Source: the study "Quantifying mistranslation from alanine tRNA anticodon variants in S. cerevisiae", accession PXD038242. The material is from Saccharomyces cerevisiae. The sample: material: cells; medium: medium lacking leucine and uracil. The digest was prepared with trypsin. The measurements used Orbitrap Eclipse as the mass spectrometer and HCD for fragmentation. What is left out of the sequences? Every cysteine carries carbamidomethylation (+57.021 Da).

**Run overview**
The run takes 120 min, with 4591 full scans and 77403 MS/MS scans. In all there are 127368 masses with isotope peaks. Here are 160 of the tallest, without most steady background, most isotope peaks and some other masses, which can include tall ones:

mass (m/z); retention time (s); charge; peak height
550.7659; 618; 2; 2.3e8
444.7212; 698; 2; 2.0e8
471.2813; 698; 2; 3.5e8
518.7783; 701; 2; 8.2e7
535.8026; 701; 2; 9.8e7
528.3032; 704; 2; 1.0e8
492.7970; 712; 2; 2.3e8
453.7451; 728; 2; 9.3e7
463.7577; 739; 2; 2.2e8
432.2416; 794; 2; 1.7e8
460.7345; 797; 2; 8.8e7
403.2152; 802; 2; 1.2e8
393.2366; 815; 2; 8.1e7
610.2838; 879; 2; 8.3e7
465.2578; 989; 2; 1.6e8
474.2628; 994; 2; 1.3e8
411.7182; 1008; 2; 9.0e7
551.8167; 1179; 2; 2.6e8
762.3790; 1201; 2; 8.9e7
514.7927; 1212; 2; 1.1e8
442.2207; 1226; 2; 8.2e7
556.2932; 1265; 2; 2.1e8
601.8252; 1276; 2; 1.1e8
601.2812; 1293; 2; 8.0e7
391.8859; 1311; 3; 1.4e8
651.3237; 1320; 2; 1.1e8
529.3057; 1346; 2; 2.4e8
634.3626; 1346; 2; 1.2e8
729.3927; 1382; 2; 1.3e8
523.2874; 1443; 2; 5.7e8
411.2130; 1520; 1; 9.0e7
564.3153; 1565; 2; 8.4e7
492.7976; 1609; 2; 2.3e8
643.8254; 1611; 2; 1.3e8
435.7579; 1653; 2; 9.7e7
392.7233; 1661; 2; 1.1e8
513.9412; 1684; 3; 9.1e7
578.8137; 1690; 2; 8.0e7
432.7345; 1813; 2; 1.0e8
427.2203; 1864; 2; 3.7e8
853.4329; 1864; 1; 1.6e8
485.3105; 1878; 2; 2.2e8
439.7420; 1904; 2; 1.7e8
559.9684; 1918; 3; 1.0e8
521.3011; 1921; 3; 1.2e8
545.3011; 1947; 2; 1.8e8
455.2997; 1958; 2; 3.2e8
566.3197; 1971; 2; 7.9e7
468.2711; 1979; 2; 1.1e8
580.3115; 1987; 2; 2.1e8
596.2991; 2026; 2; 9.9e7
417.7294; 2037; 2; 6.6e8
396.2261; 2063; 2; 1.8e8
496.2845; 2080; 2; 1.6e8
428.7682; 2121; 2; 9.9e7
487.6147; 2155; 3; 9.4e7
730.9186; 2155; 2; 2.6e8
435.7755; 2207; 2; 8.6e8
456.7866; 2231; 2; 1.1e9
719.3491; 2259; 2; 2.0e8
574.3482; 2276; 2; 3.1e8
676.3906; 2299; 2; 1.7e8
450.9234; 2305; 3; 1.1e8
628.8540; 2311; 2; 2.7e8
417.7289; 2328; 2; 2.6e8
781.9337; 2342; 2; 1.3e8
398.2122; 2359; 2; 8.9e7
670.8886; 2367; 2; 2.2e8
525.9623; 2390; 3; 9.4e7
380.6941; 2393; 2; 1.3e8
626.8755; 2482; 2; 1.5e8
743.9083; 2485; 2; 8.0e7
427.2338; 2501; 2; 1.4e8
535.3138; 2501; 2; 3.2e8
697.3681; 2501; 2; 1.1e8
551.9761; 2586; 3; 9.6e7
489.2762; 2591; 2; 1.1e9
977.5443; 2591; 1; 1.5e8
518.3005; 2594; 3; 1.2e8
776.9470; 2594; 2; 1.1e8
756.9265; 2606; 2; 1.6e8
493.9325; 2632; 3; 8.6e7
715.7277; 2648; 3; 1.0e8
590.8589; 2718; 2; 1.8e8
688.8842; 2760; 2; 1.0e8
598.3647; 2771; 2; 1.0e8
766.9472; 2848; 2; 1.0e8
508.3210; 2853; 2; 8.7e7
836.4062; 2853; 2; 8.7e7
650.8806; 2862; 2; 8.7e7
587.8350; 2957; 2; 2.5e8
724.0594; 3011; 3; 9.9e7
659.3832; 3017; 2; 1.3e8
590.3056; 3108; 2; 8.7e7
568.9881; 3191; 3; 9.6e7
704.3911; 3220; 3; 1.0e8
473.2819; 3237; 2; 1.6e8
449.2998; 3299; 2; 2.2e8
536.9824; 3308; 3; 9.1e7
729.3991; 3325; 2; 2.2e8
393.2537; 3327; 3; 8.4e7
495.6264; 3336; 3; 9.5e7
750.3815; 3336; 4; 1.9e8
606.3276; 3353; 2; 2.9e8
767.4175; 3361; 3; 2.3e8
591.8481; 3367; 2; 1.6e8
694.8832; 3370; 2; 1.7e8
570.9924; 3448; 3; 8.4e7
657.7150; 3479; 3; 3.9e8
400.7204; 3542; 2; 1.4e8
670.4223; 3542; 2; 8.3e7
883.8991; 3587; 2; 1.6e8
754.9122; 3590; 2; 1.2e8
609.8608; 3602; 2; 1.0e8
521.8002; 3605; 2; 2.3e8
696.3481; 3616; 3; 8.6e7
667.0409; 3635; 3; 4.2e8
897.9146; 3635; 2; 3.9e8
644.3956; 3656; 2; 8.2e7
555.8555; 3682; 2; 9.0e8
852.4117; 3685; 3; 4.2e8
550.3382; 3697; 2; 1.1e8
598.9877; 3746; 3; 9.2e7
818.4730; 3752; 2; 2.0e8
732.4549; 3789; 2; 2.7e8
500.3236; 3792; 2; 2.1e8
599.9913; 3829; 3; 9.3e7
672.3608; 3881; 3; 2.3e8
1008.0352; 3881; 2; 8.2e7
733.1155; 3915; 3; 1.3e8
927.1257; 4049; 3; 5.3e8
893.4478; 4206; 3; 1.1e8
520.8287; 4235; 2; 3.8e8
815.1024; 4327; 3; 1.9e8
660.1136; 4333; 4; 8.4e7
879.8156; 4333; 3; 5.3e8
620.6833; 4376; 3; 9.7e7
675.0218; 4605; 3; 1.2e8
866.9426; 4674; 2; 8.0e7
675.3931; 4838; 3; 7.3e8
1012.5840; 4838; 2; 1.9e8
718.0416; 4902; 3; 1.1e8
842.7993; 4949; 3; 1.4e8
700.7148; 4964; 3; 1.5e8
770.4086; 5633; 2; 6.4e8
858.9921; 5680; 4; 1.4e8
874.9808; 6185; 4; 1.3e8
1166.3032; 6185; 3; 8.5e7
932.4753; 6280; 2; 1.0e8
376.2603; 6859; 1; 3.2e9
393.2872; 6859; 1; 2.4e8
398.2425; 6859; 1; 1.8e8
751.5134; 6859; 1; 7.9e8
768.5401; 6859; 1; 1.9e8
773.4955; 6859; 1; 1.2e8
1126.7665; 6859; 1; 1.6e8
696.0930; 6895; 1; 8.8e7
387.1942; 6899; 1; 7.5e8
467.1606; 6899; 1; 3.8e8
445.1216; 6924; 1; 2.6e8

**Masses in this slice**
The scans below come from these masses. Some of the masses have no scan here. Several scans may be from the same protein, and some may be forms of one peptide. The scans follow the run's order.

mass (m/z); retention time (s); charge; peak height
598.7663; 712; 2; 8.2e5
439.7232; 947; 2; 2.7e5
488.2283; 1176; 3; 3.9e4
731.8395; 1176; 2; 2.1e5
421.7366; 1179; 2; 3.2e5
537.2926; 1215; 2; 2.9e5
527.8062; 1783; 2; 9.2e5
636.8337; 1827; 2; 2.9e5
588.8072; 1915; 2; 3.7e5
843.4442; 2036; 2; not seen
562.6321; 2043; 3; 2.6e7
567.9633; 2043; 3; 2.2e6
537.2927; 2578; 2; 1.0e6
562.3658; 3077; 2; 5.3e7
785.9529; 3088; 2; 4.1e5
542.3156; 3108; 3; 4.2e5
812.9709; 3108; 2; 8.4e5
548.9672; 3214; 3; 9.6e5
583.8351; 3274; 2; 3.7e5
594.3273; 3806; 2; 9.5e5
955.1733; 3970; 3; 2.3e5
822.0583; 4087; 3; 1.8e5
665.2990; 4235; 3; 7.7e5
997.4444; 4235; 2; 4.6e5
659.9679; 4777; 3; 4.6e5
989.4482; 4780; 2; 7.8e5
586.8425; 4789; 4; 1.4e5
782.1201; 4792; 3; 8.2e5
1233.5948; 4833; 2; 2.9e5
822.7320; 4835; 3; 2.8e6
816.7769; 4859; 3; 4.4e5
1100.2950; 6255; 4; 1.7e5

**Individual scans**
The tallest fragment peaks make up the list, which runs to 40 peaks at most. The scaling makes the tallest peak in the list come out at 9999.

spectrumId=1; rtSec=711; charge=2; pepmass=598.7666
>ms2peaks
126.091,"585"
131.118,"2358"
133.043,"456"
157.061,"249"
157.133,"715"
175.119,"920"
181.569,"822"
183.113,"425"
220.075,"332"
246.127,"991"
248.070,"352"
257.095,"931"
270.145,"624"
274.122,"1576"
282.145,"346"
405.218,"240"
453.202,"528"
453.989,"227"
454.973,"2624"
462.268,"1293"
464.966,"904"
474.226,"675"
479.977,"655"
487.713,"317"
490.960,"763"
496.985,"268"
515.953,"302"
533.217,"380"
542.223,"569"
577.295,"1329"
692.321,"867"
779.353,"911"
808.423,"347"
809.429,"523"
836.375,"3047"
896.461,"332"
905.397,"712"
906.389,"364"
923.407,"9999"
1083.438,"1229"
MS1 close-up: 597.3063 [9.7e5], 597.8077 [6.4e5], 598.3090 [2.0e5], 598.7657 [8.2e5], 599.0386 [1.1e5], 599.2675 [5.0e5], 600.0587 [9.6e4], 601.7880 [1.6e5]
Peptide: LCSGSDDSTVR (firm, 99%)
Labelled peaks:
ion	m/z
y_9	923.407
y_8	836.375
b_2	274.122
y_5	577.295
y_4	462.268
y_10	1083.438
a_2	246.127
y_1	175.119
y_7	779.353
y_6	692.321
y_9-H2O	905.397
y_10++	542.223
y_9-H2O++	453.202
Imm-C(cam)	133.043
y_10-H2O++	533.217
y_9-NH3	906.389
CS internal	248.070
CS-CO internal	220.075

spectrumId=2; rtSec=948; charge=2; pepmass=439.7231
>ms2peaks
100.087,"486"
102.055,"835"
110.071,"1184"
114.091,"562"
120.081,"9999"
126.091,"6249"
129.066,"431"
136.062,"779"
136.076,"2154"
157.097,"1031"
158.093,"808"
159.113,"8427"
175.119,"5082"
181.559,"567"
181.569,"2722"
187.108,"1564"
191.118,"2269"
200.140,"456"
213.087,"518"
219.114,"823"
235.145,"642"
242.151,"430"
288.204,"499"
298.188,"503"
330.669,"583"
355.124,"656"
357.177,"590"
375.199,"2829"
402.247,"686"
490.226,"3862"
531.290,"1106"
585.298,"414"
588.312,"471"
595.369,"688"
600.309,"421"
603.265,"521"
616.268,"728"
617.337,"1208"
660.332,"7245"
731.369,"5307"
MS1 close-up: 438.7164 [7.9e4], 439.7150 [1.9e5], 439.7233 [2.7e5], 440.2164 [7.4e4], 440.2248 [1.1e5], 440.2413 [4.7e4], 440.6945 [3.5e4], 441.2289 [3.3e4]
Peptide: FAK(+42.01)DAER (firm, 99%)
Labelled peaks:
ion	m/z
Imm-F	120.081
y_5	660.332
Imm-K(ac)-NH3	126.091
y_6	731.369
y_1	175.119
y_4	490.226
y_3	375.199
a_2	191.118
Imm-E	102.055
b_2	219.114
y_1-NH3	158.093
AK(+42.01)D internal	357.177
y_5++	330.669
AK(+42.01) internal	242.151

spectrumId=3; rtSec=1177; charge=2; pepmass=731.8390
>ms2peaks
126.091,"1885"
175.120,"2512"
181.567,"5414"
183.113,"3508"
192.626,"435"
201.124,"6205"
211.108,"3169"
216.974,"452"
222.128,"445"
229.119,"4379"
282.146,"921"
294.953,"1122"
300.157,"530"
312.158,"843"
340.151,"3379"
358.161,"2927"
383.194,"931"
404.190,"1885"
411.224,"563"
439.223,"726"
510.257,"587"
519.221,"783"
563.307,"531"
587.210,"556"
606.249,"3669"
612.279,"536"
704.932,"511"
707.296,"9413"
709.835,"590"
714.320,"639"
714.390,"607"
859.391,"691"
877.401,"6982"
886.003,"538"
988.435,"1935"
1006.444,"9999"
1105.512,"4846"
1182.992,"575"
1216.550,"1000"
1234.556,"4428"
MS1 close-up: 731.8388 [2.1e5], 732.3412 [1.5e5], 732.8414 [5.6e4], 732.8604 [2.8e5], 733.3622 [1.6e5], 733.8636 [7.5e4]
Peptide: EVEVEK(+42.01)TSDNDR (firm, 99%)
Labelled peaks:
ion	m/z
y_8	1006.444
y_6	707.296
y_7	877.401
a_2	201.124
y_9	1105.512
y_10	1234.556
b_2	229.119
y_5	606.249
b_3-H2O	340.151
b_2-H2O	211.108
b_3	358.161
y_1	175.120
y_8-H2O	988.435
Imm-K(ac)-NH3	126.091
y_3	404.190
y_10-H2O	1216.550
EK(+42.01)-H2O internal	282.146
y_4	519.221
b_4-H2O	439.223
y_7-H2O	859.391
EK(+42.01) internal	300.157

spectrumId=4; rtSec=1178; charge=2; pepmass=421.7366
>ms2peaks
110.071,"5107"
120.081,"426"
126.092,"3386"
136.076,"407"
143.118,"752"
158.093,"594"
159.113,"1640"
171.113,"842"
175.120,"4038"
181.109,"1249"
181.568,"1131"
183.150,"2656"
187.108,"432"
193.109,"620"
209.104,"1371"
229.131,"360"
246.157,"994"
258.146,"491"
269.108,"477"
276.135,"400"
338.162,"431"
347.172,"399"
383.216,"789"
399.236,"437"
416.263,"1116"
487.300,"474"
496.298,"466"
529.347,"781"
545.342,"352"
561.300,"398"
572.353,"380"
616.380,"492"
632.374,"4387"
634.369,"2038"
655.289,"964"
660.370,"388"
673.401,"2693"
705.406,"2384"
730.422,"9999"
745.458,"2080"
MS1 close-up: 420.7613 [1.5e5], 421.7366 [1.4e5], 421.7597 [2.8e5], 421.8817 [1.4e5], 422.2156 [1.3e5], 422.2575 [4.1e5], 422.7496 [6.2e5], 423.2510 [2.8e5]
Peptide: HAFQIAR (firm, 99%)
Labelled peaks:
ion	m/z
Imm-H	110.071
y_1	175.120
y_6	705.406
y_5	634.369
b_2	209.104
a_2	181.109
y_2	246.157
y_1-NH3	158.093
y_4	487.300
b_3-H2O	338.162
Imm-F	120.081
AFQ internal	347.172
y_2-NH3	229.131

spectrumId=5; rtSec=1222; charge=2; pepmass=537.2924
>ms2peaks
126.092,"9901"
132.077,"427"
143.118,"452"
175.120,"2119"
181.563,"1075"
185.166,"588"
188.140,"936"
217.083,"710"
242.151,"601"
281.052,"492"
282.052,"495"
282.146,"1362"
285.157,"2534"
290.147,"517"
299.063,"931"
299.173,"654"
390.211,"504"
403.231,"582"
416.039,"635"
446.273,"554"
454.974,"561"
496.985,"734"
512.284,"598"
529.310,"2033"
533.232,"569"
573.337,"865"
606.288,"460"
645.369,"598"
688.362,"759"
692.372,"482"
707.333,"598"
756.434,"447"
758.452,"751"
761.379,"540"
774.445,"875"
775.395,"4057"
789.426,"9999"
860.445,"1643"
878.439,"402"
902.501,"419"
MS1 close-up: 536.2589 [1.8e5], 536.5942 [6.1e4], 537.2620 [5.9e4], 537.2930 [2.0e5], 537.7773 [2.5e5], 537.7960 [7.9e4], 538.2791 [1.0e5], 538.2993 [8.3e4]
Peptide: none found

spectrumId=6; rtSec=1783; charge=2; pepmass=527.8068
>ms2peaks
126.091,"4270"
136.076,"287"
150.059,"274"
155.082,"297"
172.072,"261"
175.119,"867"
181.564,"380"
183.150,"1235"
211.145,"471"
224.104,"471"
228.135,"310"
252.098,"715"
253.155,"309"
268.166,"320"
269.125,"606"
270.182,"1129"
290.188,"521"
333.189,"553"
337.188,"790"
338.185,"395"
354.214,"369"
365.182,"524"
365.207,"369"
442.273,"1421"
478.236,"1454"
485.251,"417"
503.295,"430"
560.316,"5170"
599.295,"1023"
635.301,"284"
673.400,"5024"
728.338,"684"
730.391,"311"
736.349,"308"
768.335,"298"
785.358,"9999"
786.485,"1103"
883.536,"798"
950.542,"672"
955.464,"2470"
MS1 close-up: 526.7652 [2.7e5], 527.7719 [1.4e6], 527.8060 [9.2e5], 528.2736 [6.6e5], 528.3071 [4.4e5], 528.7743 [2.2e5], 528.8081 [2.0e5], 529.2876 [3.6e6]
Peptide: NGPILGK(+42.01)GTR (firm, 99%)
Labelled peaks:
ion	m/z
y_5	560.316
y_6	673.400
Imm-K(ac)-NH3	126.091
y_8++	442.273
y_7	786.485
y_1	175.119
y_8	883.536
b_3-NH3	252.098
b_3	269.125
y_3	333.189
b_4-NH3	365.182
y_4	503.295
GPI internal	268.166
b_2	172.072

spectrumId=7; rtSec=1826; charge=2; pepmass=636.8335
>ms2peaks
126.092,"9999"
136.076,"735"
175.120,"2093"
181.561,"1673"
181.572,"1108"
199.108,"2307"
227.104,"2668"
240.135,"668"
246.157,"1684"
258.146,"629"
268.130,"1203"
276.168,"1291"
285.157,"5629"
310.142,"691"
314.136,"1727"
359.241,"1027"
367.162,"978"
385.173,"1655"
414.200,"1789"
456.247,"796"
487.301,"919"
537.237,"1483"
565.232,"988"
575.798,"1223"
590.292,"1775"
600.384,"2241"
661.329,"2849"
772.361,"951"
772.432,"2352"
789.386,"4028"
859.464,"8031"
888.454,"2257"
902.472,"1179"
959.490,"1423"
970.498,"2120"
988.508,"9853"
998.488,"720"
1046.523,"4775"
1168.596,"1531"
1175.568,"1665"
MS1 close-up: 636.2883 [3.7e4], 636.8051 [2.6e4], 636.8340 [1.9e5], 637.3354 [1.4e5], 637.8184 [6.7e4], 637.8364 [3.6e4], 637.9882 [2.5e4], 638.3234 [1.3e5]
Peptide: NK(+42.01)ESGDLQIAR (firm, 98%)
Labelled peaks:
ion	m/z
Imm-K(ac)-NH3	126.092
y_9	988.508
y_8	859.464
b_2	285.157
y_7	772.432
y_5	600.384
y_9-H2O	970.498
y_1	175.120
b_3	414.200
y_2	246.157
b_7-NH3++	385.173
b_2-NH3	268.130
y_3	359.241
y_4	487.301

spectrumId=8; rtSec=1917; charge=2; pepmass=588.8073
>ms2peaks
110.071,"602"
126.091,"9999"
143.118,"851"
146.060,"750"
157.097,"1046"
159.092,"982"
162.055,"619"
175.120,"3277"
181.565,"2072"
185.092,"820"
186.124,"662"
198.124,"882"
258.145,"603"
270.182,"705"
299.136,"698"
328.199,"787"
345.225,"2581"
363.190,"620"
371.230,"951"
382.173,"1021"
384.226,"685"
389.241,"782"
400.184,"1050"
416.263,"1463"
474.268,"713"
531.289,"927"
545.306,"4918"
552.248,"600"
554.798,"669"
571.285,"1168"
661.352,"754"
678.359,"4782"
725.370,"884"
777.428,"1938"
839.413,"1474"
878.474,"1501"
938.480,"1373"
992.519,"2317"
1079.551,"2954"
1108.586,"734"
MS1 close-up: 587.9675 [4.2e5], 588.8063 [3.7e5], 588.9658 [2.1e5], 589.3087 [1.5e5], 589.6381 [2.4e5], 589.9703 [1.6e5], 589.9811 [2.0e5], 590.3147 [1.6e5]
Peptide: PSNTVFDAK(+42.01)R (firm, 99%)
Labelled peaks:
ion	m/z
Imm-K(ac)-NH3	126.091
y_5	678.359
y_1	175.120
y_9	1079.551
y_2	345.225
y_8	992.519
y_6	777.428
y_7	878.474
y_3	416.263
b_4	400.184
a_2	157.097
b_4-H2O	382.173
y_4	531.289
Imm-K(ac)	143.118
b_2	185.092
y_2-NH3	328.199
b_3	299.136

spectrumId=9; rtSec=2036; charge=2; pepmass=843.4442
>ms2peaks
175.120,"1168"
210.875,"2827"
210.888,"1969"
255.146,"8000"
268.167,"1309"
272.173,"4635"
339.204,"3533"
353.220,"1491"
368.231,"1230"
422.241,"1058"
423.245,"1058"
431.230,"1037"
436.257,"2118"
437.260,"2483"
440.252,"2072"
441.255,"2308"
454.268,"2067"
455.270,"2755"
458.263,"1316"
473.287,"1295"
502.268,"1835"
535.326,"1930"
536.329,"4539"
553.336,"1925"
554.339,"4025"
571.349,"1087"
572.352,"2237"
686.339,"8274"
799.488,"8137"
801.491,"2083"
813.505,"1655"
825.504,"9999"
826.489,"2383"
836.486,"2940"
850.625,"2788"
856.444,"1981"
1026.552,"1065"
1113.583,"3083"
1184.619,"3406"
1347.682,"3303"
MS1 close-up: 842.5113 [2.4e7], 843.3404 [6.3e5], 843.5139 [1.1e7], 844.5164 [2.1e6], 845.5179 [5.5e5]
Peptide: APK(+42.01)YASK(+42.01)AVPHYNR (good, 85%)
Labelled peaks:
ion	m/z
y_5	686.339
b_3	339.204
y_10	1184.619
y_11	1347.682
y_9	1113.583
y_7	856.444
b_4	502.268
AVP internal	268.167
y_1	175.120
y_8	1026.552
PK(+42.01)Y internal	431.230

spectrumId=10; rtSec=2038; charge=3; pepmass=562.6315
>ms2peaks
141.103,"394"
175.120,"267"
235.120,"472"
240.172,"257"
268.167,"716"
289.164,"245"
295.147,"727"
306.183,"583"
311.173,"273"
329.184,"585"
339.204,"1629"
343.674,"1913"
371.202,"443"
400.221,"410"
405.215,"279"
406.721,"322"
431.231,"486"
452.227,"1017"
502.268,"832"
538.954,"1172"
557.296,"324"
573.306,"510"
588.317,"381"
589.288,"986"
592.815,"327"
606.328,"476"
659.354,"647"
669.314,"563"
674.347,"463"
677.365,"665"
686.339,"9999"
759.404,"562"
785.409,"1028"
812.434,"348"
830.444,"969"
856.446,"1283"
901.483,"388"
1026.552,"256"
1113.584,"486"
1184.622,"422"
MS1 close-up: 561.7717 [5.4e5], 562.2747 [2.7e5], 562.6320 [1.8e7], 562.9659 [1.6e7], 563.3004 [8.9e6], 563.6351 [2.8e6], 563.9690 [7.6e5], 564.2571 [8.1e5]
Same neutral mass as scan 9, at another charge and at about the same time. Shared peaks include scan 9's b_3, b_4, y_1, y_5, y_7, y_8, y_9 and y_10.
Peptide: APK(+42.01)YASK(+42.01)AVPHYNR (good, 85%)
Labelled peaks:
ion	m/z
y_5	686.339
y_5++	343.674
b_3	339.204
y_7	856.446
y_13+++	538.954
y_6	785.409
y_3	452.227
y_4	589.288
b_7	830.444
b_4	502.268
y_4++	295.147
PK(+42.01) internal	268.167
ASK(+42.01) internal	329.184
y_5-NH3	669.314
y_12++	759.404
b_5	573.306
y_9	1113.584
PK(+42.01)Y internal	431.231
PH internal	235.120
y_11++	674.347
y_10	1184.622
ASK(+42.01)A internal	400.221
a_2	141.103
b_8	901.483
b_7-H2O	812.434
y_10++	592.815
y_9++	557.296
b_7-H2O++	406.721
K(+42.01)YA internal	405.215
ASK(+42.01)-H2O internal	311.173
y_1	175.120
PK(+42.01)-CO internal	240.172
y_8	1026.552
y_2	289.164

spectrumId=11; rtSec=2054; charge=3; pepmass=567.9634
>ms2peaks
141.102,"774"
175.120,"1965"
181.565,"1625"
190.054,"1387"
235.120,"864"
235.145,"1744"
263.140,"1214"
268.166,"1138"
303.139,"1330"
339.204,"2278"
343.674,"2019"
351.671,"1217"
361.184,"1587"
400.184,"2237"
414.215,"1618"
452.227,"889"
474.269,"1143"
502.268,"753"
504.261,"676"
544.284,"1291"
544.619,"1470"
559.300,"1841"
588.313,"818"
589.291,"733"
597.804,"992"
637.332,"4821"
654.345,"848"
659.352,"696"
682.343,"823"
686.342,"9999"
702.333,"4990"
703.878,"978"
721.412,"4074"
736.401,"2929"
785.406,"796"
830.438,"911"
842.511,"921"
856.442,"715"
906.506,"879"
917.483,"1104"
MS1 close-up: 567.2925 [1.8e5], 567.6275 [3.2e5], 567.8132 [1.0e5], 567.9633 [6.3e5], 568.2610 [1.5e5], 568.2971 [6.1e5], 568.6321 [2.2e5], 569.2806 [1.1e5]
Peptide: APKYASK(+100.02)AVPHYNR (speculative, 25%); APK(+100.02)YASKAVPHYNR (speculative, 15%)
The peaks do not settle the modification site.
Labelled peaks for the first candidate:
ion	m/z
y_5	686.342
y_5++	343.674
y_1	175.120
y_13+++ M+1	544.619
y_13+++	544.284
AVP internal	268.166
b_8	917.483
y_3	452.227
y_6	785.406
a_2	141.102
y_4	589.291
y_7	856.442

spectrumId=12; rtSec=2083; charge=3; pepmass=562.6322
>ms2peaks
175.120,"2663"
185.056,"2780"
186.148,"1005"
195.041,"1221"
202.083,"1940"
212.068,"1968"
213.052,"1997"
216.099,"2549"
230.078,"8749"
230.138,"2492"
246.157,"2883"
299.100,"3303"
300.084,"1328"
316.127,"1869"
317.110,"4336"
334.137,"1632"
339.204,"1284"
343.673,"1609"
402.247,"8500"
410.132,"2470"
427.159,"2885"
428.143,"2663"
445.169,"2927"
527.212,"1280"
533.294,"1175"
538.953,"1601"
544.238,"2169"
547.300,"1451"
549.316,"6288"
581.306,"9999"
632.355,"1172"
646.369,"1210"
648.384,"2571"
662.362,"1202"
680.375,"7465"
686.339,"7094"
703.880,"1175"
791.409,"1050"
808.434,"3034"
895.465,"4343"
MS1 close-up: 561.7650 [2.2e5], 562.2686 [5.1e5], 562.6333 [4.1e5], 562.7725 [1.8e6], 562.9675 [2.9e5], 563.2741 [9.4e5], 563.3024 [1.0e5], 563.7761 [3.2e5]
Peptide: not identified

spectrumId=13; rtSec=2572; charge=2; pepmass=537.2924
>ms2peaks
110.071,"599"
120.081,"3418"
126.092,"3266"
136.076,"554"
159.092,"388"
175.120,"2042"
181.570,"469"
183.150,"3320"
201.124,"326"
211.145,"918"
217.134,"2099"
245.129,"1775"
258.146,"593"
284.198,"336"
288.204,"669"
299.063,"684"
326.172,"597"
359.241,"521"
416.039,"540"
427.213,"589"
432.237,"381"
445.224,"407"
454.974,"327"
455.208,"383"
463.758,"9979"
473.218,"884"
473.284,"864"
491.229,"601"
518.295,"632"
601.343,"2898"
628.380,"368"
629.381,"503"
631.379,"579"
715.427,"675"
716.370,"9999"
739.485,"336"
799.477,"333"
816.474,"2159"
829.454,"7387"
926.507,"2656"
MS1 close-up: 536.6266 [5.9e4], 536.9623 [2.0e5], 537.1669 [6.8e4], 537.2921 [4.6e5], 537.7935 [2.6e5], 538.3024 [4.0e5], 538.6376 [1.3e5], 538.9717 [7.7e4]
Peptide: FPIDQNAIR (firm, 99%)
Labelled peaks:
ion	m/z
y_6	716.370
y_8++	463.758
y_7	829.454
Imm-F	120.081
PI-CO internal	183.150
y_5	601.343
y_8	926.507
a_2	217.134
y_1	175.120
b_2	245.129
PI internal	211.145
y_4	473.284
y_2	288.204
PID internal	326.172
y_3	359.241

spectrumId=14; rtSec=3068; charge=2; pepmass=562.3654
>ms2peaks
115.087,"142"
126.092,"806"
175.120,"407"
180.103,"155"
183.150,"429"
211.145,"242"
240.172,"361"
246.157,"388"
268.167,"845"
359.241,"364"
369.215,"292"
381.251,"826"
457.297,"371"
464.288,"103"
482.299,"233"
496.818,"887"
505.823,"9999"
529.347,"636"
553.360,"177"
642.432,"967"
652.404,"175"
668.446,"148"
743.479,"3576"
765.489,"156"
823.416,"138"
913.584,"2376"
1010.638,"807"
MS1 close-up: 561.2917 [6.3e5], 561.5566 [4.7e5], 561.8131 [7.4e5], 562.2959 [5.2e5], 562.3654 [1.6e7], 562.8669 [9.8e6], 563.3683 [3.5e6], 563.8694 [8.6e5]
Peptide: LPK(+42.01)TLK(+42.01)LAR (good, 90%)
Labelled peaks:
ion	m/z
y_8++	505.823
y_6	743.479
y_7	913.584
y_5	642.432
y_8-H2O++	496.818
PK(+42.01) internal	268.167
b_3	381.251
y_8	1010.638
Imm-K(ac)-NH3	126.092
y_4	529.347
a_2	183.150
y_1	175.120
y_2	246.157
y_7++	457.297
y_3	359.241
PK(+42.01)-CO internal	240.172
PK(+42.01)T internal	369.215
b_2	211.145
b_4	482.299
p-H2O++	553.360
PK(+42.01)TLK(+42.01) internal	652.404
b_6	765.489
b_4-H2O	464.288

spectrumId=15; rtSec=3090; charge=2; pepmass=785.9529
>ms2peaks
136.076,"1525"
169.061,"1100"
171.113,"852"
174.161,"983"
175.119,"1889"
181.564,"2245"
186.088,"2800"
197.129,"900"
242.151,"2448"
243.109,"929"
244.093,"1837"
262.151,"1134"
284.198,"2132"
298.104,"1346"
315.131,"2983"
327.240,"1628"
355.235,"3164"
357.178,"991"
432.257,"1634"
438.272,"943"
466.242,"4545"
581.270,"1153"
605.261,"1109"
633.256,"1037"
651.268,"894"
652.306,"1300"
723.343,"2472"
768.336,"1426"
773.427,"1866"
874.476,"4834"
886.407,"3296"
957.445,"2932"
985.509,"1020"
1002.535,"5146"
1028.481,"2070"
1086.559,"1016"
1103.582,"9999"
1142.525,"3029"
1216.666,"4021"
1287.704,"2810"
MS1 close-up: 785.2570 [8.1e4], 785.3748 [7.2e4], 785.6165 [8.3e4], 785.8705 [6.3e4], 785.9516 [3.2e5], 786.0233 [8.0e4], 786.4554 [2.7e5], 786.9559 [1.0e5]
Peptide: IGIALTQTNNIK(+42.01)SR (firm, 99%)
Labelled peaks:
ion	m/z
y_9	1103.582
y_8	1002.535
y_7	874.476
y_10	1216.666
b_4	355.235
y_11	1287.704
GIA internal	242.151
b_3	284.198
y_1	175.119
y_6	773.427
y_3	432.257
a_4	327.240
y_2	262.151
y_8-NH3	985.509
y_9-NH3	1086.559
b_2	171.113

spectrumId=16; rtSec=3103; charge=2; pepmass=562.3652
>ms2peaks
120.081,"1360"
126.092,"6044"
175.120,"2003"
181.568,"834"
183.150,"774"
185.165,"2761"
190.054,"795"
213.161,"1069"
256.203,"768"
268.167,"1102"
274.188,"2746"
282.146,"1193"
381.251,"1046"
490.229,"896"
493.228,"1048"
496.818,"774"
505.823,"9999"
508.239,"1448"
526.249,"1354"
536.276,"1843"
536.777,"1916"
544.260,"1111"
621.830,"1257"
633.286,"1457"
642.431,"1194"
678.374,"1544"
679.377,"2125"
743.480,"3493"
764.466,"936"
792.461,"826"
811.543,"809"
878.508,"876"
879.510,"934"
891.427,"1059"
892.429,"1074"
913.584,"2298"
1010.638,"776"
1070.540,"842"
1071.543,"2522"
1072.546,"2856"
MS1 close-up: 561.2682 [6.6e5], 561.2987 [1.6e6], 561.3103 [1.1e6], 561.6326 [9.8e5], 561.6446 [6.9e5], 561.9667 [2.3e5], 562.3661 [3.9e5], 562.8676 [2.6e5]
Same precursor as scan 14. The peaks in common include that scan's b_3, y_1, y_5, y_6, y_7, y_8 and y_8++.
Peptide: LPK(+42.01)TLK(+42.01)LAR (good, 90%)
Labelled peaks:
ion	m/z
y_8++	505.823
Imm-K(ac)-NH3	126.092
y_6	743.480
y_7	913.584
y_1	175.120
y_5	642.431
b_3	381.251
y_8	1010.638
a_2	183.150
y_8-H2O++	496.818

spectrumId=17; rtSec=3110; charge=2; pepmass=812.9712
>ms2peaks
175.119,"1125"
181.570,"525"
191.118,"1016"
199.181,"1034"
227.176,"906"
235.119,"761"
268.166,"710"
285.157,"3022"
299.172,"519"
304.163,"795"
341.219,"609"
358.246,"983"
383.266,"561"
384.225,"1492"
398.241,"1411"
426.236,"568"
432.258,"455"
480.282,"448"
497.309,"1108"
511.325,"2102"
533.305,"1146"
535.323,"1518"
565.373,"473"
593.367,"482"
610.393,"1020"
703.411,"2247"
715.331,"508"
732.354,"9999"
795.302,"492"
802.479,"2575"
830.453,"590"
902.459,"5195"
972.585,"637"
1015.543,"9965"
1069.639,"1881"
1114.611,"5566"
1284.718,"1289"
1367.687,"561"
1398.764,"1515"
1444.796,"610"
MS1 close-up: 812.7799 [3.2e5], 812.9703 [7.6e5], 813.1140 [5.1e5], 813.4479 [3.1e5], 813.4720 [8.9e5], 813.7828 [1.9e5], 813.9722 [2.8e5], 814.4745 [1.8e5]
Peptide: ILNK(+42.01)VLK(+42.01)PTTEER (good, 90%)
Labelled peaks:
ion	m/z
y_6	732.354
y_8	1015.543
y_9	1114.611
y_7	902.459
NK(+42.01) internal	285.157
b_4	511.325
y_11	1398.764
NK(+42.01)V internal	384.225
LNK(+42.01) internal	398.241
y_10	1284.718
y_1	175.119
LNK(+42.01)V internal	497.309
a_2	199.181
b_5	610.393
b_2	227.176
y_2	304.163
K(+42.01)P internal	268.166
b_3	341.219
K(+42.01)VL internal	383.266
y_6-NH3	715.331
b_5-NH3	593.367

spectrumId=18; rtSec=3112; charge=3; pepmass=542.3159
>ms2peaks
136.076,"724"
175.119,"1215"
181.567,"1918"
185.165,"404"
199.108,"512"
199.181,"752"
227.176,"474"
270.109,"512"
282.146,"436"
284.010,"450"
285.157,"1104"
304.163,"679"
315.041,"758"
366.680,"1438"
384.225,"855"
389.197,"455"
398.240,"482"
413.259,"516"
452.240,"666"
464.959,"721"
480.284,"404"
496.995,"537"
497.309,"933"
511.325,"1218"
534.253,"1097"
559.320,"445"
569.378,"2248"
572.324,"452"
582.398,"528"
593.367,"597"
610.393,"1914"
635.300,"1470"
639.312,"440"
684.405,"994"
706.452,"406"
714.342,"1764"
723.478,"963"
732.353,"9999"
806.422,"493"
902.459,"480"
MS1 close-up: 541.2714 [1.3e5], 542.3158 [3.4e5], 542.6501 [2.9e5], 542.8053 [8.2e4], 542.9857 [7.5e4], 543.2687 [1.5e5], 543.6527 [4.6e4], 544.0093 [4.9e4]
Same neutral mass as scan 17, at another charge and at about the same time. Shared peaks include that scan's b_2, b_4, b_5, y_1, y_2, y_6 and y_7.
Peptide: ILNK(+42.01)VLK(+42.01)PTTEER (good, 90%)
Labelled peaks:
ion	m/z
y_6	732.353
b_5	610.393
y_6-H2O	714.342
y_5	635.300
y_6++	366.680
b_4	511.325
y_1	175.119
NK(+42.01) internal	285.157
y_4	534.253
b_6	723.478
LNK(+42.01)V internal	497.309
NK(+42.01)V internal	384.225
a_2	199.181
y_2	304.163
b_5-NH3	593.367
a_5	582.398
PT internal	199.108
LNK(+42.01) internal	398.240
y_7	902.459
b_2	227.176
b_6-NH3	706.452

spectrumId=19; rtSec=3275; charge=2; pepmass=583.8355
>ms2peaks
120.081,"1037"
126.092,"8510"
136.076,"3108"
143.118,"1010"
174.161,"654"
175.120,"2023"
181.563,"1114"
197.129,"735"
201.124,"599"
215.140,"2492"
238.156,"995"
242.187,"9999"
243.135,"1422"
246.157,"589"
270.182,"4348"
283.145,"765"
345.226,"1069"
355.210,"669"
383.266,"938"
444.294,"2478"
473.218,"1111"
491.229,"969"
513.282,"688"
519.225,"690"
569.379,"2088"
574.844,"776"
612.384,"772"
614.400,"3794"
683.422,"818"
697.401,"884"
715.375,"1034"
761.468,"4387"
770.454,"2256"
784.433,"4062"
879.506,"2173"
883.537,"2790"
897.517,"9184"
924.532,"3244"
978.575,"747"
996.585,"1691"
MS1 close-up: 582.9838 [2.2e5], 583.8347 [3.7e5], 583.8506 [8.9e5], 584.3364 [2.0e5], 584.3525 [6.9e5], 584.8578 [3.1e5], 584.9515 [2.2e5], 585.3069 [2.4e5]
Peptide: ELYFK(+42.01)VK(+42.01)R (good, 90%)
Labelled peaks:
ion	m/z
Imm-K(ac)-NH3	126.092
y_5	761.468
y_4	614.400
y_6	924.532
Imm-Y	136.076
a_2	215.140
y_3	444.294
y_1	175.120
b_2	243.135
y_2	345.226
Imm-F	120.081
Imm-K(ac)	143.118

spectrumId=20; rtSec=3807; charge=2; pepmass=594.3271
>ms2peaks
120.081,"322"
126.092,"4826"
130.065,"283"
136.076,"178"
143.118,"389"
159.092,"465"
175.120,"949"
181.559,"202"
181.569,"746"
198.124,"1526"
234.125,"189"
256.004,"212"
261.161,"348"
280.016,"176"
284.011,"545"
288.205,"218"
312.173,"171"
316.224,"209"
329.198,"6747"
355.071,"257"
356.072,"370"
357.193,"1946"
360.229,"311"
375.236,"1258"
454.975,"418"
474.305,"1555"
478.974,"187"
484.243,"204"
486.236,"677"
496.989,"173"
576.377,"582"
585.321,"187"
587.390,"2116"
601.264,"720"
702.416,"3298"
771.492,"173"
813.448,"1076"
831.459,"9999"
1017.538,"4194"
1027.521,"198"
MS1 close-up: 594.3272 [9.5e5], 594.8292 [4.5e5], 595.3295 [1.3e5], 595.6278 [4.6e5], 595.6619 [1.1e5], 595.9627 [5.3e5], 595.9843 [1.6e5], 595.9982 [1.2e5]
Peptide: K(+42.01)WEDIVSLR (firm, 99%)
Labelled peaks:
ion	m/z
y_7	831.459
a_2	329.198
Imm-K(ac)-NH3	126.092
y_8	1017.538
y_6	702.416
y_5	587.390
b_2	357.193
y_4	474.305
y_3	375.236
y_7-H2O	813.448
y_1	175.120
b_4	601.264
b_3	486.236
Imm-W	159.092
a_1	143.118
y_2	288.205
p-H2O++	585.321

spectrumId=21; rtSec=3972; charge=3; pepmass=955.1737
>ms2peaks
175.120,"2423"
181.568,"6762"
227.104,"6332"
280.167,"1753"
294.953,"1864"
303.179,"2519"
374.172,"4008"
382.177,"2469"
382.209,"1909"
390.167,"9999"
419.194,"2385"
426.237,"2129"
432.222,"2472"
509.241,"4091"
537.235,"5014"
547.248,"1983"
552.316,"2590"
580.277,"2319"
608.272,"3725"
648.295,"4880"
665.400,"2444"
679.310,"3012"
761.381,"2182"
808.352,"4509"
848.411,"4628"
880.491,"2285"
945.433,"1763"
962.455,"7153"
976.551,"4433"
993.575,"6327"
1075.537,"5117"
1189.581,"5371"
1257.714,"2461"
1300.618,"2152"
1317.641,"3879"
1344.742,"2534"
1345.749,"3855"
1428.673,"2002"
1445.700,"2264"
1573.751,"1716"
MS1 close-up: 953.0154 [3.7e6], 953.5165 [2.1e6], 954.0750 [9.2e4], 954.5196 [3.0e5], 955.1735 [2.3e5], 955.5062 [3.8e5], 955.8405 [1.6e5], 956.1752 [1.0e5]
Peptide: GPGK(+42.01)K(+42.01)LTNIPSIQQQNLNSLTDEQR (good, 90%)
Labelled peaks:
ion	m/z
y_8	962.455
b_9	993.575
y_10	1189.581
y_9	1075.537
y_5	648.295
y_7	848.411
b_9-NH3	976.551
y_11	1317.641
b_5	552.316
y_2	303.179
y_3	432.222
b_6	665.400
y_1	175.120
b_8	880.491
y_12	1445.700
y_6	761.381
y_11-NH3	1300.618
TNIP internal	426.237
y_12-NH3	1428.673
y_4	547.248
b_4	382.209
y_8-NH3	945.433
y_13	1573.751

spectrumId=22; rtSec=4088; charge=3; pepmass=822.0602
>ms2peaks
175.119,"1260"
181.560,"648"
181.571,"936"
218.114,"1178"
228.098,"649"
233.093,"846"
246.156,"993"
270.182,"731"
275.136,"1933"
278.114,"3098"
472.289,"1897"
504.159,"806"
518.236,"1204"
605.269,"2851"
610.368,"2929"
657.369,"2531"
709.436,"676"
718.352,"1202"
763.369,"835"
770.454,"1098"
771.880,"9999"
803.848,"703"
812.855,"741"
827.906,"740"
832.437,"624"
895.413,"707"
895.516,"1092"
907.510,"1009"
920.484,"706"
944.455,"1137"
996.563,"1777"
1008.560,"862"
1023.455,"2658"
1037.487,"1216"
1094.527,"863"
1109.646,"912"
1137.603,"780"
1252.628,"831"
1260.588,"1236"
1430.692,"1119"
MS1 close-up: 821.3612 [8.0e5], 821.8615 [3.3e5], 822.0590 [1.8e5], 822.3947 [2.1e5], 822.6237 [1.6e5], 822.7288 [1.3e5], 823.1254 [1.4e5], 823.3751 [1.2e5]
Peptide: YNLGESFTNWDETHIGQPLSR (firm, 99%)
Labelled peaks:
ion	m/z
b_2	278.114
y_6	657.369
y_4	472.289
y_1	175.119
y_18++	1037.487
y_16++	944.455
y_7	770.454
y_8	907.510
y_9	1008.560
y_11	1252.628
y_10	1137.603

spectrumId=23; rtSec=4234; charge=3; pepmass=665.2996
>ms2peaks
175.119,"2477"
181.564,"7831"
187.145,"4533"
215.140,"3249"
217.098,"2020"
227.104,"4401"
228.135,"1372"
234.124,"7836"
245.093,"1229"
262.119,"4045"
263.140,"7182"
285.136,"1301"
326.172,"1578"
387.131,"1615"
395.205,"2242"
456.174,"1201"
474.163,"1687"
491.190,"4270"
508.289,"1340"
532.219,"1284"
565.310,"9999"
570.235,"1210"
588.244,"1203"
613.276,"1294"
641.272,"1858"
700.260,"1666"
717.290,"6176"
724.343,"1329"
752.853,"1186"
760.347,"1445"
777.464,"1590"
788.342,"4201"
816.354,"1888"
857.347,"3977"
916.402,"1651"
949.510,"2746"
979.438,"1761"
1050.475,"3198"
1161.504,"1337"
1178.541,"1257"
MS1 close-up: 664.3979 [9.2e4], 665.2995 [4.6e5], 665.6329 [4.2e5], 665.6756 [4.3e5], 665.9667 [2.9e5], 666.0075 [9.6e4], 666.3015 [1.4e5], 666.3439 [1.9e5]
Peptide: NFNDPEVQADM(+15.99)K(+42.01)HFPF (firm, 98%)
Labelled peaks:
ion	m/z
a_2	234.124
y_2	263.140
b_6	717.290
PE internal	227.104
b_4	491.190
b_2	262.119
y_8	1050.475
b_7	816.354
y_7	979.438
b_4-NH3	474.163
b_6-NH3	700.260
PEV internal	326.172
VQ internal	228.135
y_9-NH3	1161.504
HF internal	285.136
y_9	1178.541
b_2-NH3	245.093
b_5-H2O	570.235
b_5	588.244
NDPE internal	456.174

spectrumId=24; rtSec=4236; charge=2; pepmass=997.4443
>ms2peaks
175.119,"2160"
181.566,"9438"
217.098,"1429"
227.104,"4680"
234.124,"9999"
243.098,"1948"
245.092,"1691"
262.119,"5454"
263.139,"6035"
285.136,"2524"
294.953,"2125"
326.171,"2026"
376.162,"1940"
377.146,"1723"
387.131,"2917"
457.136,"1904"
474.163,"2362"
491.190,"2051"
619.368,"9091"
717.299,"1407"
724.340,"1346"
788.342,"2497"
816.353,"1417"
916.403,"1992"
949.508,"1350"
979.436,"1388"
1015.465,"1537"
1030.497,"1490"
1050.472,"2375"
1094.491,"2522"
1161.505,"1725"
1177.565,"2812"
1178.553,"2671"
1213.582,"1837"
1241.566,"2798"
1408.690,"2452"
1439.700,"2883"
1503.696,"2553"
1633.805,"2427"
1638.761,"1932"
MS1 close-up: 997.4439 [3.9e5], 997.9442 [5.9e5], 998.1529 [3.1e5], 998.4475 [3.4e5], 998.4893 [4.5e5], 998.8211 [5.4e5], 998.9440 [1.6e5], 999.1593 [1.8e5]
Same neutral mass as scan 23, at another charge and at about the same time. The peaks in common include that scan's b_2, b_4, b_7, y_2, y_7 and y_8.
Peptide: NFNDPEVQADM(+15.99)K(+42.01)HFPF (good, 90%)
Labelled peaks:
ion	m/z
a_2	234.124
y_2	263.139
b_2	262.119
y_12-CH4SO	1439.700
y_12	1503.696
y_8	1050.472
b_4-NH3	474.163
b_4	491.190
PEV internal	326.171
b_3	376.162
y_9-NH3	1161.505
FND internal	377.146
b_2-NH3	245.092
b_7	816.353
y_7	979.436

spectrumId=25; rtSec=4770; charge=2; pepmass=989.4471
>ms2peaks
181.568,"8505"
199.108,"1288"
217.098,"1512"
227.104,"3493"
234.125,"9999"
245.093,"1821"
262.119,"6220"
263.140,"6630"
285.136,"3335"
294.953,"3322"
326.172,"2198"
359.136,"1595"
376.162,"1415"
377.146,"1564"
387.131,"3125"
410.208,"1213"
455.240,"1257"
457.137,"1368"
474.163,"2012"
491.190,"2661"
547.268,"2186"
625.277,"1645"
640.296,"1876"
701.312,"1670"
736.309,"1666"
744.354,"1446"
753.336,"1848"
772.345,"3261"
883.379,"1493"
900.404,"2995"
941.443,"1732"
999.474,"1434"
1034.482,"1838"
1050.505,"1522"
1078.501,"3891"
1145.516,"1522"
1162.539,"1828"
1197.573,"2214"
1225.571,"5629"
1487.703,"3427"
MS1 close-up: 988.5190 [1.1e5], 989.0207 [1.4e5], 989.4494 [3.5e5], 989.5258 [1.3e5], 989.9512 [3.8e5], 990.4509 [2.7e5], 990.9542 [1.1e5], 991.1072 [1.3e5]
Relative to scan 24, the neutral mass is about 15.99 Da lighter. Shared peaks include that scan's b_2, b_3, b_4 and y_2. Shifted by that mass: scan 24's y_8 to 1034.482, y_12 to 1487.703.
Peptide: NFNDPEVQADMK(+42.01)HFPF (firm, 99%)
Labelled peaks:
ion	m/z
a_2	234.125
y_2	263.140
b_2	262.119
PE internal	227.104
y_12	1487.703
HF internal	285.136
b_4	491.190
PEV internal	326.172
y_4	547.268
b_4-NH3	474.163
PEVQAD internal	640.296
y_8	1034.482
y_9	1162.539
b_2-NH3	245.093
b_3-NH3	359.136
FND internal	377.146
y_9-NH3	1145.516
y_12++	744.354
b_3	376.162
PE-CO internal	199.108
K(+42.01)HF internal	455.240
y_3	410.208

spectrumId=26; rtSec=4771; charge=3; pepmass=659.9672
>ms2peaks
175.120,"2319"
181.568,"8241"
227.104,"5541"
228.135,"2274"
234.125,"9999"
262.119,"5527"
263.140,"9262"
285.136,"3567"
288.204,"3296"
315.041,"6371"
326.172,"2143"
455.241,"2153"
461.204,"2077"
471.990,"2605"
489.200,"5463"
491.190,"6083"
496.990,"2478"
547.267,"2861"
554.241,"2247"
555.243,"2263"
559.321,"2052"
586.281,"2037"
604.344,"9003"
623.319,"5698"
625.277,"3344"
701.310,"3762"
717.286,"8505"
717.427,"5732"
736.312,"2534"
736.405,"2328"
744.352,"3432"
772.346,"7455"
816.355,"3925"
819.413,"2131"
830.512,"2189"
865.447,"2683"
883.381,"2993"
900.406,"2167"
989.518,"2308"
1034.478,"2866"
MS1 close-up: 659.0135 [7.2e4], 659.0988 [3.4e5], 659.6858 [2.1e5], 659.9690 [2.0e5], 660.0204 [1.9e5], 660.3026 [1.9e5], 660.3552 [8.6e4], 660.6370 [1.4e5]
The same neutral mass as scan 25, in a different charge state and at about the same time. Recurring here: that scan's b_2, b_4, y_2, y_4, y_8 and y_12++.
Peptide: NFNDPEVQADMK(+42.01)HFPF (good, 90%)
Labelled peaks:
ion	m/z
a_2	234.125
y_2	263.140
b_6	717.286
b_4	491.190
b_2	262.119
b_7	816.355
y_12++	744.352
y_8	1034.478
y_4	547.267
DMK(+42.01)H internal	554.241
K(+42.01)HF internal	455.241
PEV internal	326.172
MK(+42.01)HF internal	586.281

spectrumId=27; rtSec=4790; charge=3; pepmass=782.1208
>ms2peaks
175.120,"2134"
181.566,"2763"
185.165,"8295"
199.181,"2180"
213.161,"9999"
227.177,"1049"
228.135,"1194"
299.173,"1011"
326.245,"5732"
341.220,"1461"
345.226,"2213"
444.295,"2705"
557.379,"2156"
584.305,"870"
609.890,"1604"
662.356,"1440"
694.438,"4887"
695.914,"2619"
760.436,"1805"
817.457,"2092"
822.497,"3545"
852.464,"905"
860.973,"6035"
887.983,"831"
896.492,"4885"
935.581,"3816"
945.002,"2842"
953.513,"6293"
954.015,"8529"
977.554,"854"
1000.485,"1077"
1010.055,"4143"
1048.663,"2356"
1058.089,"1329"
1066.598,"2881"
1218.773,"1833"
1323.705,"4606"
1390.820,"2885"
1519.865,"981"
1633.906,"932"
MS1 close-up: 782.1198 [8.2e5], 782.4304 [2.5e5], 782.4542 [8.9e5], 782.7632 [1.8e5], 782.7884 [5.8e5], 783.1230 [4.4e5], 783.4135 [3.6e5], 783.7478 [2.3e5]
Peptide: IVLLNASNEGDK(+42.01)LLQHIVK(+42.01)R (good, 90%)
Labelled peaks:
ion	m/z
b_2	213.161
y_16++ M+1	954.015
a_2	185.165
y_16++	953.513
y_14++	860.973
b_3	326.245
y_5	694.438
y_15++	896.492
y_17++	1010.055
y_7	935.581
y_6	822.497
y_11	1390.820
y_18++	1066.598
y_16-NH3++	945.002
y_3	444.295
y_11++	695.914
y_8	1048.663
y_2	345.226
LL-CO internal	199.181
y_4	557.379
y_1	175.120
y_13++	817.457
y_9	1218.773
y_12++	760.436
y_9++	609.890
LLN internal	341.220
y_18-NH3++	1058.089
LN internal	228.135
LL internal	227.177
LNA internal	299.173
y_12	1519.865
y_13	1633.906
y_14-NH3++	852.464
y_15-NH3++	887.983

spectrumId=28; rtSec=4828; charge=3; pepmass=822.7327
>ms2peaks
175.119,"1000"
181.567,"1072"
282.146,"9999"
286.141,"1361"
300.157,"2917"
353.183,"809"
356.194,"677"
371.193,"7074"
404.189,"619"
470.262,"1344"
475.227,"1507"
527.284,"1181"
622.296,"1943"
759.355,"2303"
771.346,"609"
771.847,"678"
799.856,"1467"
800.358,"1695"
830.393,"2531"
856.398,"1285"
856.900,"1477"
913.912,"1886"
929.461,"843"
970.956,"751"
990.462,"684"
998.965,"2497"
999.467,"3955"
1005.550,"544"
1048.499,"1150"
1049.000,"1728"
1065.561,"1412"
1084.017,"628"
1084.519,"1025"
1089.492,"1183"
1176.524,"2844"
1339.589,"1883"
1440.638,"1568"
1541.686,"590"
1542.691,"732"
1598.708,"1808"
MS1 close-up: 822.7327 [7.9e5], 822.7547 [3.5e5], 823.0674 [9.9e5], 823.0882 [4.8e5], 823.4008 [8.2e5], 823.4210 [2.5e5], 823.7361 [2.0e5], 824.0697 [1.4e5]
Peptide: (+42.01)-SK(+42.01)AVGIDLGTTYSCVAHFANDR (firm, 99%)
Labelled peaks:
ion	m/z
b_2-H2O	282.146
b_3	371.193
y_18++ M+1	999.467
b_2	300.157
y_10	1176.524
y_7	830.393
y_18++	998.965
y_6	759.355
y_5	622.296
y_16++	913.912
y_11	1339.589
y_14	1598.708
y_19++ M+1	1049.000
y_14++ M+1	800.358
y_12	1440.638
y_4	475.227
y_15++ M+1	856.900
y_14++	799.856
GID internal	286.141
b_4	470.262
y_15++	856.398
y_9	1089.492
b_5	527.284
y_19++	1048.499
y_20++ M+1	1084.519
y_1	175.119
y_8	929.461
b_3-H2O	353.183
y_13 M+1	1542.691
y_13++ M+1	771.847
y_20++	1084.017
y_3	404.189
y_13++	771.346
y_13	1541.686

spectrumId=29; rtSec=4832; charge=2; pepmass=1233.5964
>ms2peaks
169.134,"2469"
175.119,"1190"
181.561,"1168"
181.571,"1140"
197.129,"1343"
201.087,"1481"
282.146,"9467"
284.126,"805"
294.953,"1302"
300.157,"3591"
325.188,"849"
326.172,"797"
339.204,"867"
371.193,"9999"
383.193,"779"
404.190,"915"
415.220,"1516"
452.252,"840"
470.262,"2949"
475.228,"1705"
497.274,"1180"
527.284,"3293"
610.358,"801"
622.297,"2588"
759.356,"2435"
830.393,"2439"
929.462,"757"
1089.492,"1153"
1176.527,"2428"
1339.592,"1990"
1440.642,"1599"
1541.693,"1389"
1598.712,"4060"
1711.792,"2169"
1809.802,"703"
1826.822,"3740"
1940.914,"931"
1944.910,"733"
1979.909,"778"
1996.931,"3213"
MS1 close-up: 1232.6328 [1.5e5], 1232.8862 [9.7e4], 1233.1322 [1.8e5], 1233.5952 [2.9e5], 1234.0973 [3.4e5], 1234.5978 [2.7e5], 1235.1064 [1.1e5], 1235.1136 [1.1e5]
The same neutral mass as scan 28, in a different charge state and at about the same time. Shared peaks include scan 28's y_7, y_8, y_9, y_10, y_11, y_12, y_13 and y_14.
Peptide: (+42.01)-SK(+42.01)AVGIDLGTTYSCVAHFANDR (firm, 99%)
Labelled peaks:
ion	m/z
b_3	371.193
b_2-H2O	282.146
y_14	1598.712
y_16	1826.822
b_2	300.157
b_5	527.284
y_18	1996.931
b_4	470.262
y_5	622.297
y_7	830.393
y_6	759.356
y_10	1176.527
y_15	1711.792
y_11	1339.592
y_4	475.228
y_12	1440.642
y_13	1541.693
y_1	175.119
y_9	1089.492
y_3	404.190
b_4-H2O	452.252
y_18-NH3	1979.909
y_8	929.462
y_16-NH3	1809.802

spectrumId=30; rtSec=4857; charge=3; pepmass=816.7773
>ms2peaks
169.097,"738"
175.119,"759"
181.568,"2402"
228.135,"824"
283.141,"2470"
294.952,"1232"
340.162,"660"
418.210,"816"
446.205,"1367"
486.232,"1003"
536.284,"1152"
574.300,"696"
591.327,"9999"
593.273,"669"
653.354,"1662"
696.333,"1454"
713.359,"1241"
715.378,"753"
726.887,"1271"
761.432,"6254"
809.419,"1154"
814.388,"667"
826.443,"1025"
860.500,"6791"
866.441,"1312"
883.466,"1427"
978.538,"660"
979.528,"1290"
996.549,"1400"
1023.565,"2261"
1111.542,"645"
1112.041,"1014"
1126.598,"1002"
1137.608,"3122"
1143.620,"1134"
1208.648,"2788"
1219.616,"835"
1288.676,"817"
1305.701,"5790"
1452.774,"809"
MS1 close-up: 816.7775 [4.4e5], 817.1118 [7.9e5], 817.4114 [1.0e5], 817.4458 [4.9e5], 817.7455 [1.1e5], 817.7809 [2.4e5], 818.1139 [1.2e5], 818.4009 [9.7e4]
Peptide: GK(+42.01)SNNK(+42.01)IGIFPANYVK(+42.01)PAFTR (good, 85%)
Labelled peaks:
ion	m/z
y_5	591.327
y_7	860.500
y_6	761.432
y_11	1305.701
y_9	1137.608
y_10	1208.648
PAN internal	283.141
y_8	1023.565
y_11++	653.354
b_6-NH3	696.333
b_8	883.466
b_9	996.549
PANY internal	446.205
b_8-NH3	866.441
b_9-NH3	979.528
y_12++	726.887
b_6	713.359
b_7-NH3	809.419
b_10	1143.620
b_7	826.443
K(+42.01)SNN internal	486.232
b_10-NH3	1126.598
b_2	228.135
y_11-NH3	1288.676
y_12	1452.774
y_1	175.119
PANYVK(+42.01) internal	715.378
PA internal	169.097
y_5-NH3	574.300
b_9-H2O	978.538

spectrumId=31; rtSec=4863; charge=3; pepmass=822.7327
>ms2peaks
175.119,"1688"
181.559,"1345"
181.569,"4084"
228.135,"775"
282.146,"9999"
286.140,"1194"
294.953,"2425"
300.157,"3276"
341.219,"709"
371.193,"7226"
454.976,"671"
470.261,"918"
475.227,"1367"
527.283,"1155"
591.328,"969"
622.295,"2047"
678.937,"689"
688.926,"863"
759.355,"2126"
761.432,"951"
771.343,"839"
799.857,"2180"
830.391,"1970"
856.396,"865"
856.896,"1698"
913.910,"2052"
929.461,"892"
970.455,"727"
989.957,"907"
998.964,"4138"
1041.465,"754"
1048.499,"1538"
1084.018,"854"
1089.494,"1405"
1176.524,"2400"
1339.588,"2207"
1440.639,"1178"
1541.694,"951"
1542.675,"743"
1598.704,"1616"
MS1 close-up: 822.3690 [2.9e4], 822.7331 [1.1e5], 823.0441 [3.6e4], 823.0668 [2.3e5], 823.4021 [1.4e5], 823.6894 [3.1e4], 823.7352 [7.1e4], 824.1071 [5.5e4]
Same precursor as scan 28. Recurring here: scan 28's y_13++, y_14, y_14++, y_15++, y_16++, y_18++, y_19++ and y_20++.
Peptide: (+42.01)-SK(+42.01)AVGIDLGTTYSCVAHFANDR (firm, 99%)
Labelled peaks:
ion	m/z
b_2-H2O	282.146
b_3	371.193
y_18++	998.964
b_2	300.157
y_10	1176.524
y_11	1339.588
y_14++	799.857
y_6	759.355
y_16++	913.910
y_5	622.295
y_7	830.391
y_15++ M+1	856.896
y_1	175.119
y_14	1598.704
y_19++	1048.499
y_9	1089.494
y_4	475.227
GID internal	286.140
y_12	1440.639
b_5	527.283
y_13	1541.694
b_4	470.261
y_18-H2O++	989.957
y_8	929.461
y_15++	856.396
y_20++	1084.018
y_13++	771.343
AVG internal	228.135
y_17++	970.455
K(+42.01)AV internal	341.219

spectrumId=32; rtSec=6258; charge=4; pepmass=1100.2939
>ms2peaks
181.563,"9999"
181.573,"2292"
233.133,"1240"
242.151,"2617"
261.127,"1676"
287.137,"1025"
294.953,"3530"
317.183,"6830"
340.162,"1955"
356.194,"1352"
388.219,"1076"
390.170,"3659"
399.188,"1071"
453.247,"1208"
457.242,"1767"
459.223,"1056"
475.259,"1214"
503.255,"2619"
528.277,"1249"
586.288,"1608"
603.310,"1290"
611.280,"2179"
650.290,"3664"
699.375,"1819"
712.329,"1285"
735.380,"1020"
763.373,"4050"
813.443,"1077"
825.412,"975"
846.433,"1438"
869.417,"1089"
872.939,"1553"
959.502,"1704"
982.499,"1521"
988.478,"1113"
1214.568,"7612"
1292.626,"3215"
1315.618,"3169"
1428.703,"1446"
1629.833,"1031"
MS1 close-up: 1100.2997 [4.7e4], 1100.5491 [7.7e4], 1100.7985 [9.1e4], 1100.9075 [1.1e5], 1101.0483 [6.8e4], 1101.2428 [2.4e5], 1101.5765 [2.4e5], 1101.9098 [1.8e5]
Peptide: none found

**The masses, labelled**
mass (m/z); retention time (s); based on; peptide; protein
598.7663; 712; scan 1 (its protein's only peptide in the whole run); LCSGSDDSTVR; CIA1 (rests on one peptide)
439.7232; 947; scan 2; FAK(+42.01)DAER; VMS1
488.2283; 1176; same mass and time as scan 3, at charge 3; EVEVEK(+42.01)TSDNDR; VMS1
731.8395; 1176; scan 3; EVEVEK(+42.01)TSDNDR; VMS1
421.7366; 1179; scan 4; HAFQIAR; VMS1
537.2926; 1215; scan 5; unlabelled; -
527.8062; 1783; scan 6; NGPILGK(+42.01)GTR; NUP133
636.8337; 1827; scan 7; NK(+42.01)ESGDLQIAR; VMS1
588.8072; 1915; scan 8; PSNTVFDAK(+42.01)R; SSA1
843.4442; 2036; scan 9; APK(+42.01)YASK(+42.01)AVPHYNR; RPL25
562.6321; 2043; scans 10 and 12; APK(+42.01)YASK(+42.01)AVPHYNR; RPL25
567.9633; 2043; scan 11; APKYASK(+100.02)AVPHYNR (only a guess); RPL25, if the peptide is right
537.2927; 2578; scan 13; FPIDQNAIR; NUP133
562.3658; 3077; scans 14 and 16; LPK(+42.01)TLK(+42.01)LAR; RPL25
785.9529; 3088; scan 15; IGIALTQTNNIK(+42.01)SR; RSC58
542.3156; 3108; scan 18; ILNK(+42.01)VLK(+42.01)PTTEER; RSC58
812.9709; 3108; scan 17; ILNK(+42.01)VLK(+42.01)PTTEER; RSC58
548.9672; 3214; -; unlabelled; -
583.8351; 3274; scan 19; ELYFK(+42.01)VK(+42.01)R; RSC58
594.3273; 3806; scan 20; K(+42.01)WEDIVSLR; NUP133
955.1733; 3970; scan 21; GPGK(+42.01)K(+42.01)LTNIPSIQQQNLNSLTDEQR; VMS1
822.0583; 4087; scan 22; YNLGESFTNWDETHIGQPLSR; VMS1
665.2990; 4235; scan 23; NFNDPEVQADM(+15.99)K(+42.01)HFPF; SSA1
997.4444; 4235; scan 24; NFNDPEVQADM(+15.99)K(+42.01)HFPF; SSA1
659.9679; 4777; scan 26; NFNDPEVQADMK(+42.01)HFPF; SSA1
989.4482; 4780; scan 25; NFNDPEVQADMK(+42.01)HFPF; SSA1
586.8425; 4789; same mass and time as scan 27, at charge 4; IVLLNASNEGDK(+42.01)LLQHIVK(+42.01)R; NUP133
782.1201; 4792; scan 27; IVLLNASNEGDK(+42.01)LLQHIVK(+42.01)R; NUP133
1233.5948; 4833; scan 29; (+42.01)-SK(+42.01)AVGIDLGTTYSCVAHFANDR; SSA1 (or a close relative)
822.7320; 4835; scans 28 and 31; (+42.01)-SK(+42.01)AVGIDLGTTYSCVAHFANDR; SSA1 (or a close relative)
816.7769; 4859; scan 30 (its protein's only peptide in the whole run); GK(+42.01)SNNK(+42.01)IGIFPANYVK(+42.01)PAFTR; LSB1 (rests on one peptide)
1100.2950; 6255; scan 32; unlabelled; -

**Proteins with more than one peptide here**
- Scans 2, 3, 4, 7, 21 and 22: 6 peptides of tRNA endonuclease VMS1 (VMS1, Q04311). These scans cover residues 42-64, 519-546 and 581-612 of its 632 residues.
- Scans 6, 13, 20 and 27: 4 peptides of Nucleoporin NUP133 (NUP133, P36161). These scans cover residues 272-281, 442-450, 1045-1064 and 1102-1110 of its 1157 residues.
- Scans 8, 23, 24, 25, 26, 28, 29 and 31: 3 peptides of Heat shock protein SSA1 (SSA1, P10591). These scans cover residues 2-23, 61-70 and 75-90 of its 642 residues. 1 of the peptides could also come from a close relative.
- Scans 9, 10, 14 and 16: 2 peptides of Large ribosomal subunit protein uL23 (RPL25, P04456). These scans cover residues 34-56 of its 142 residues. Scan 11 may belong here too.
- Scans 15, 17, 18 and 19: 3 peptides of Chromatin structure-remodeling complex protein RSC58 (RSC58, Q07979). These scans cover residues 138-151 and 434-454 of its 502 residues.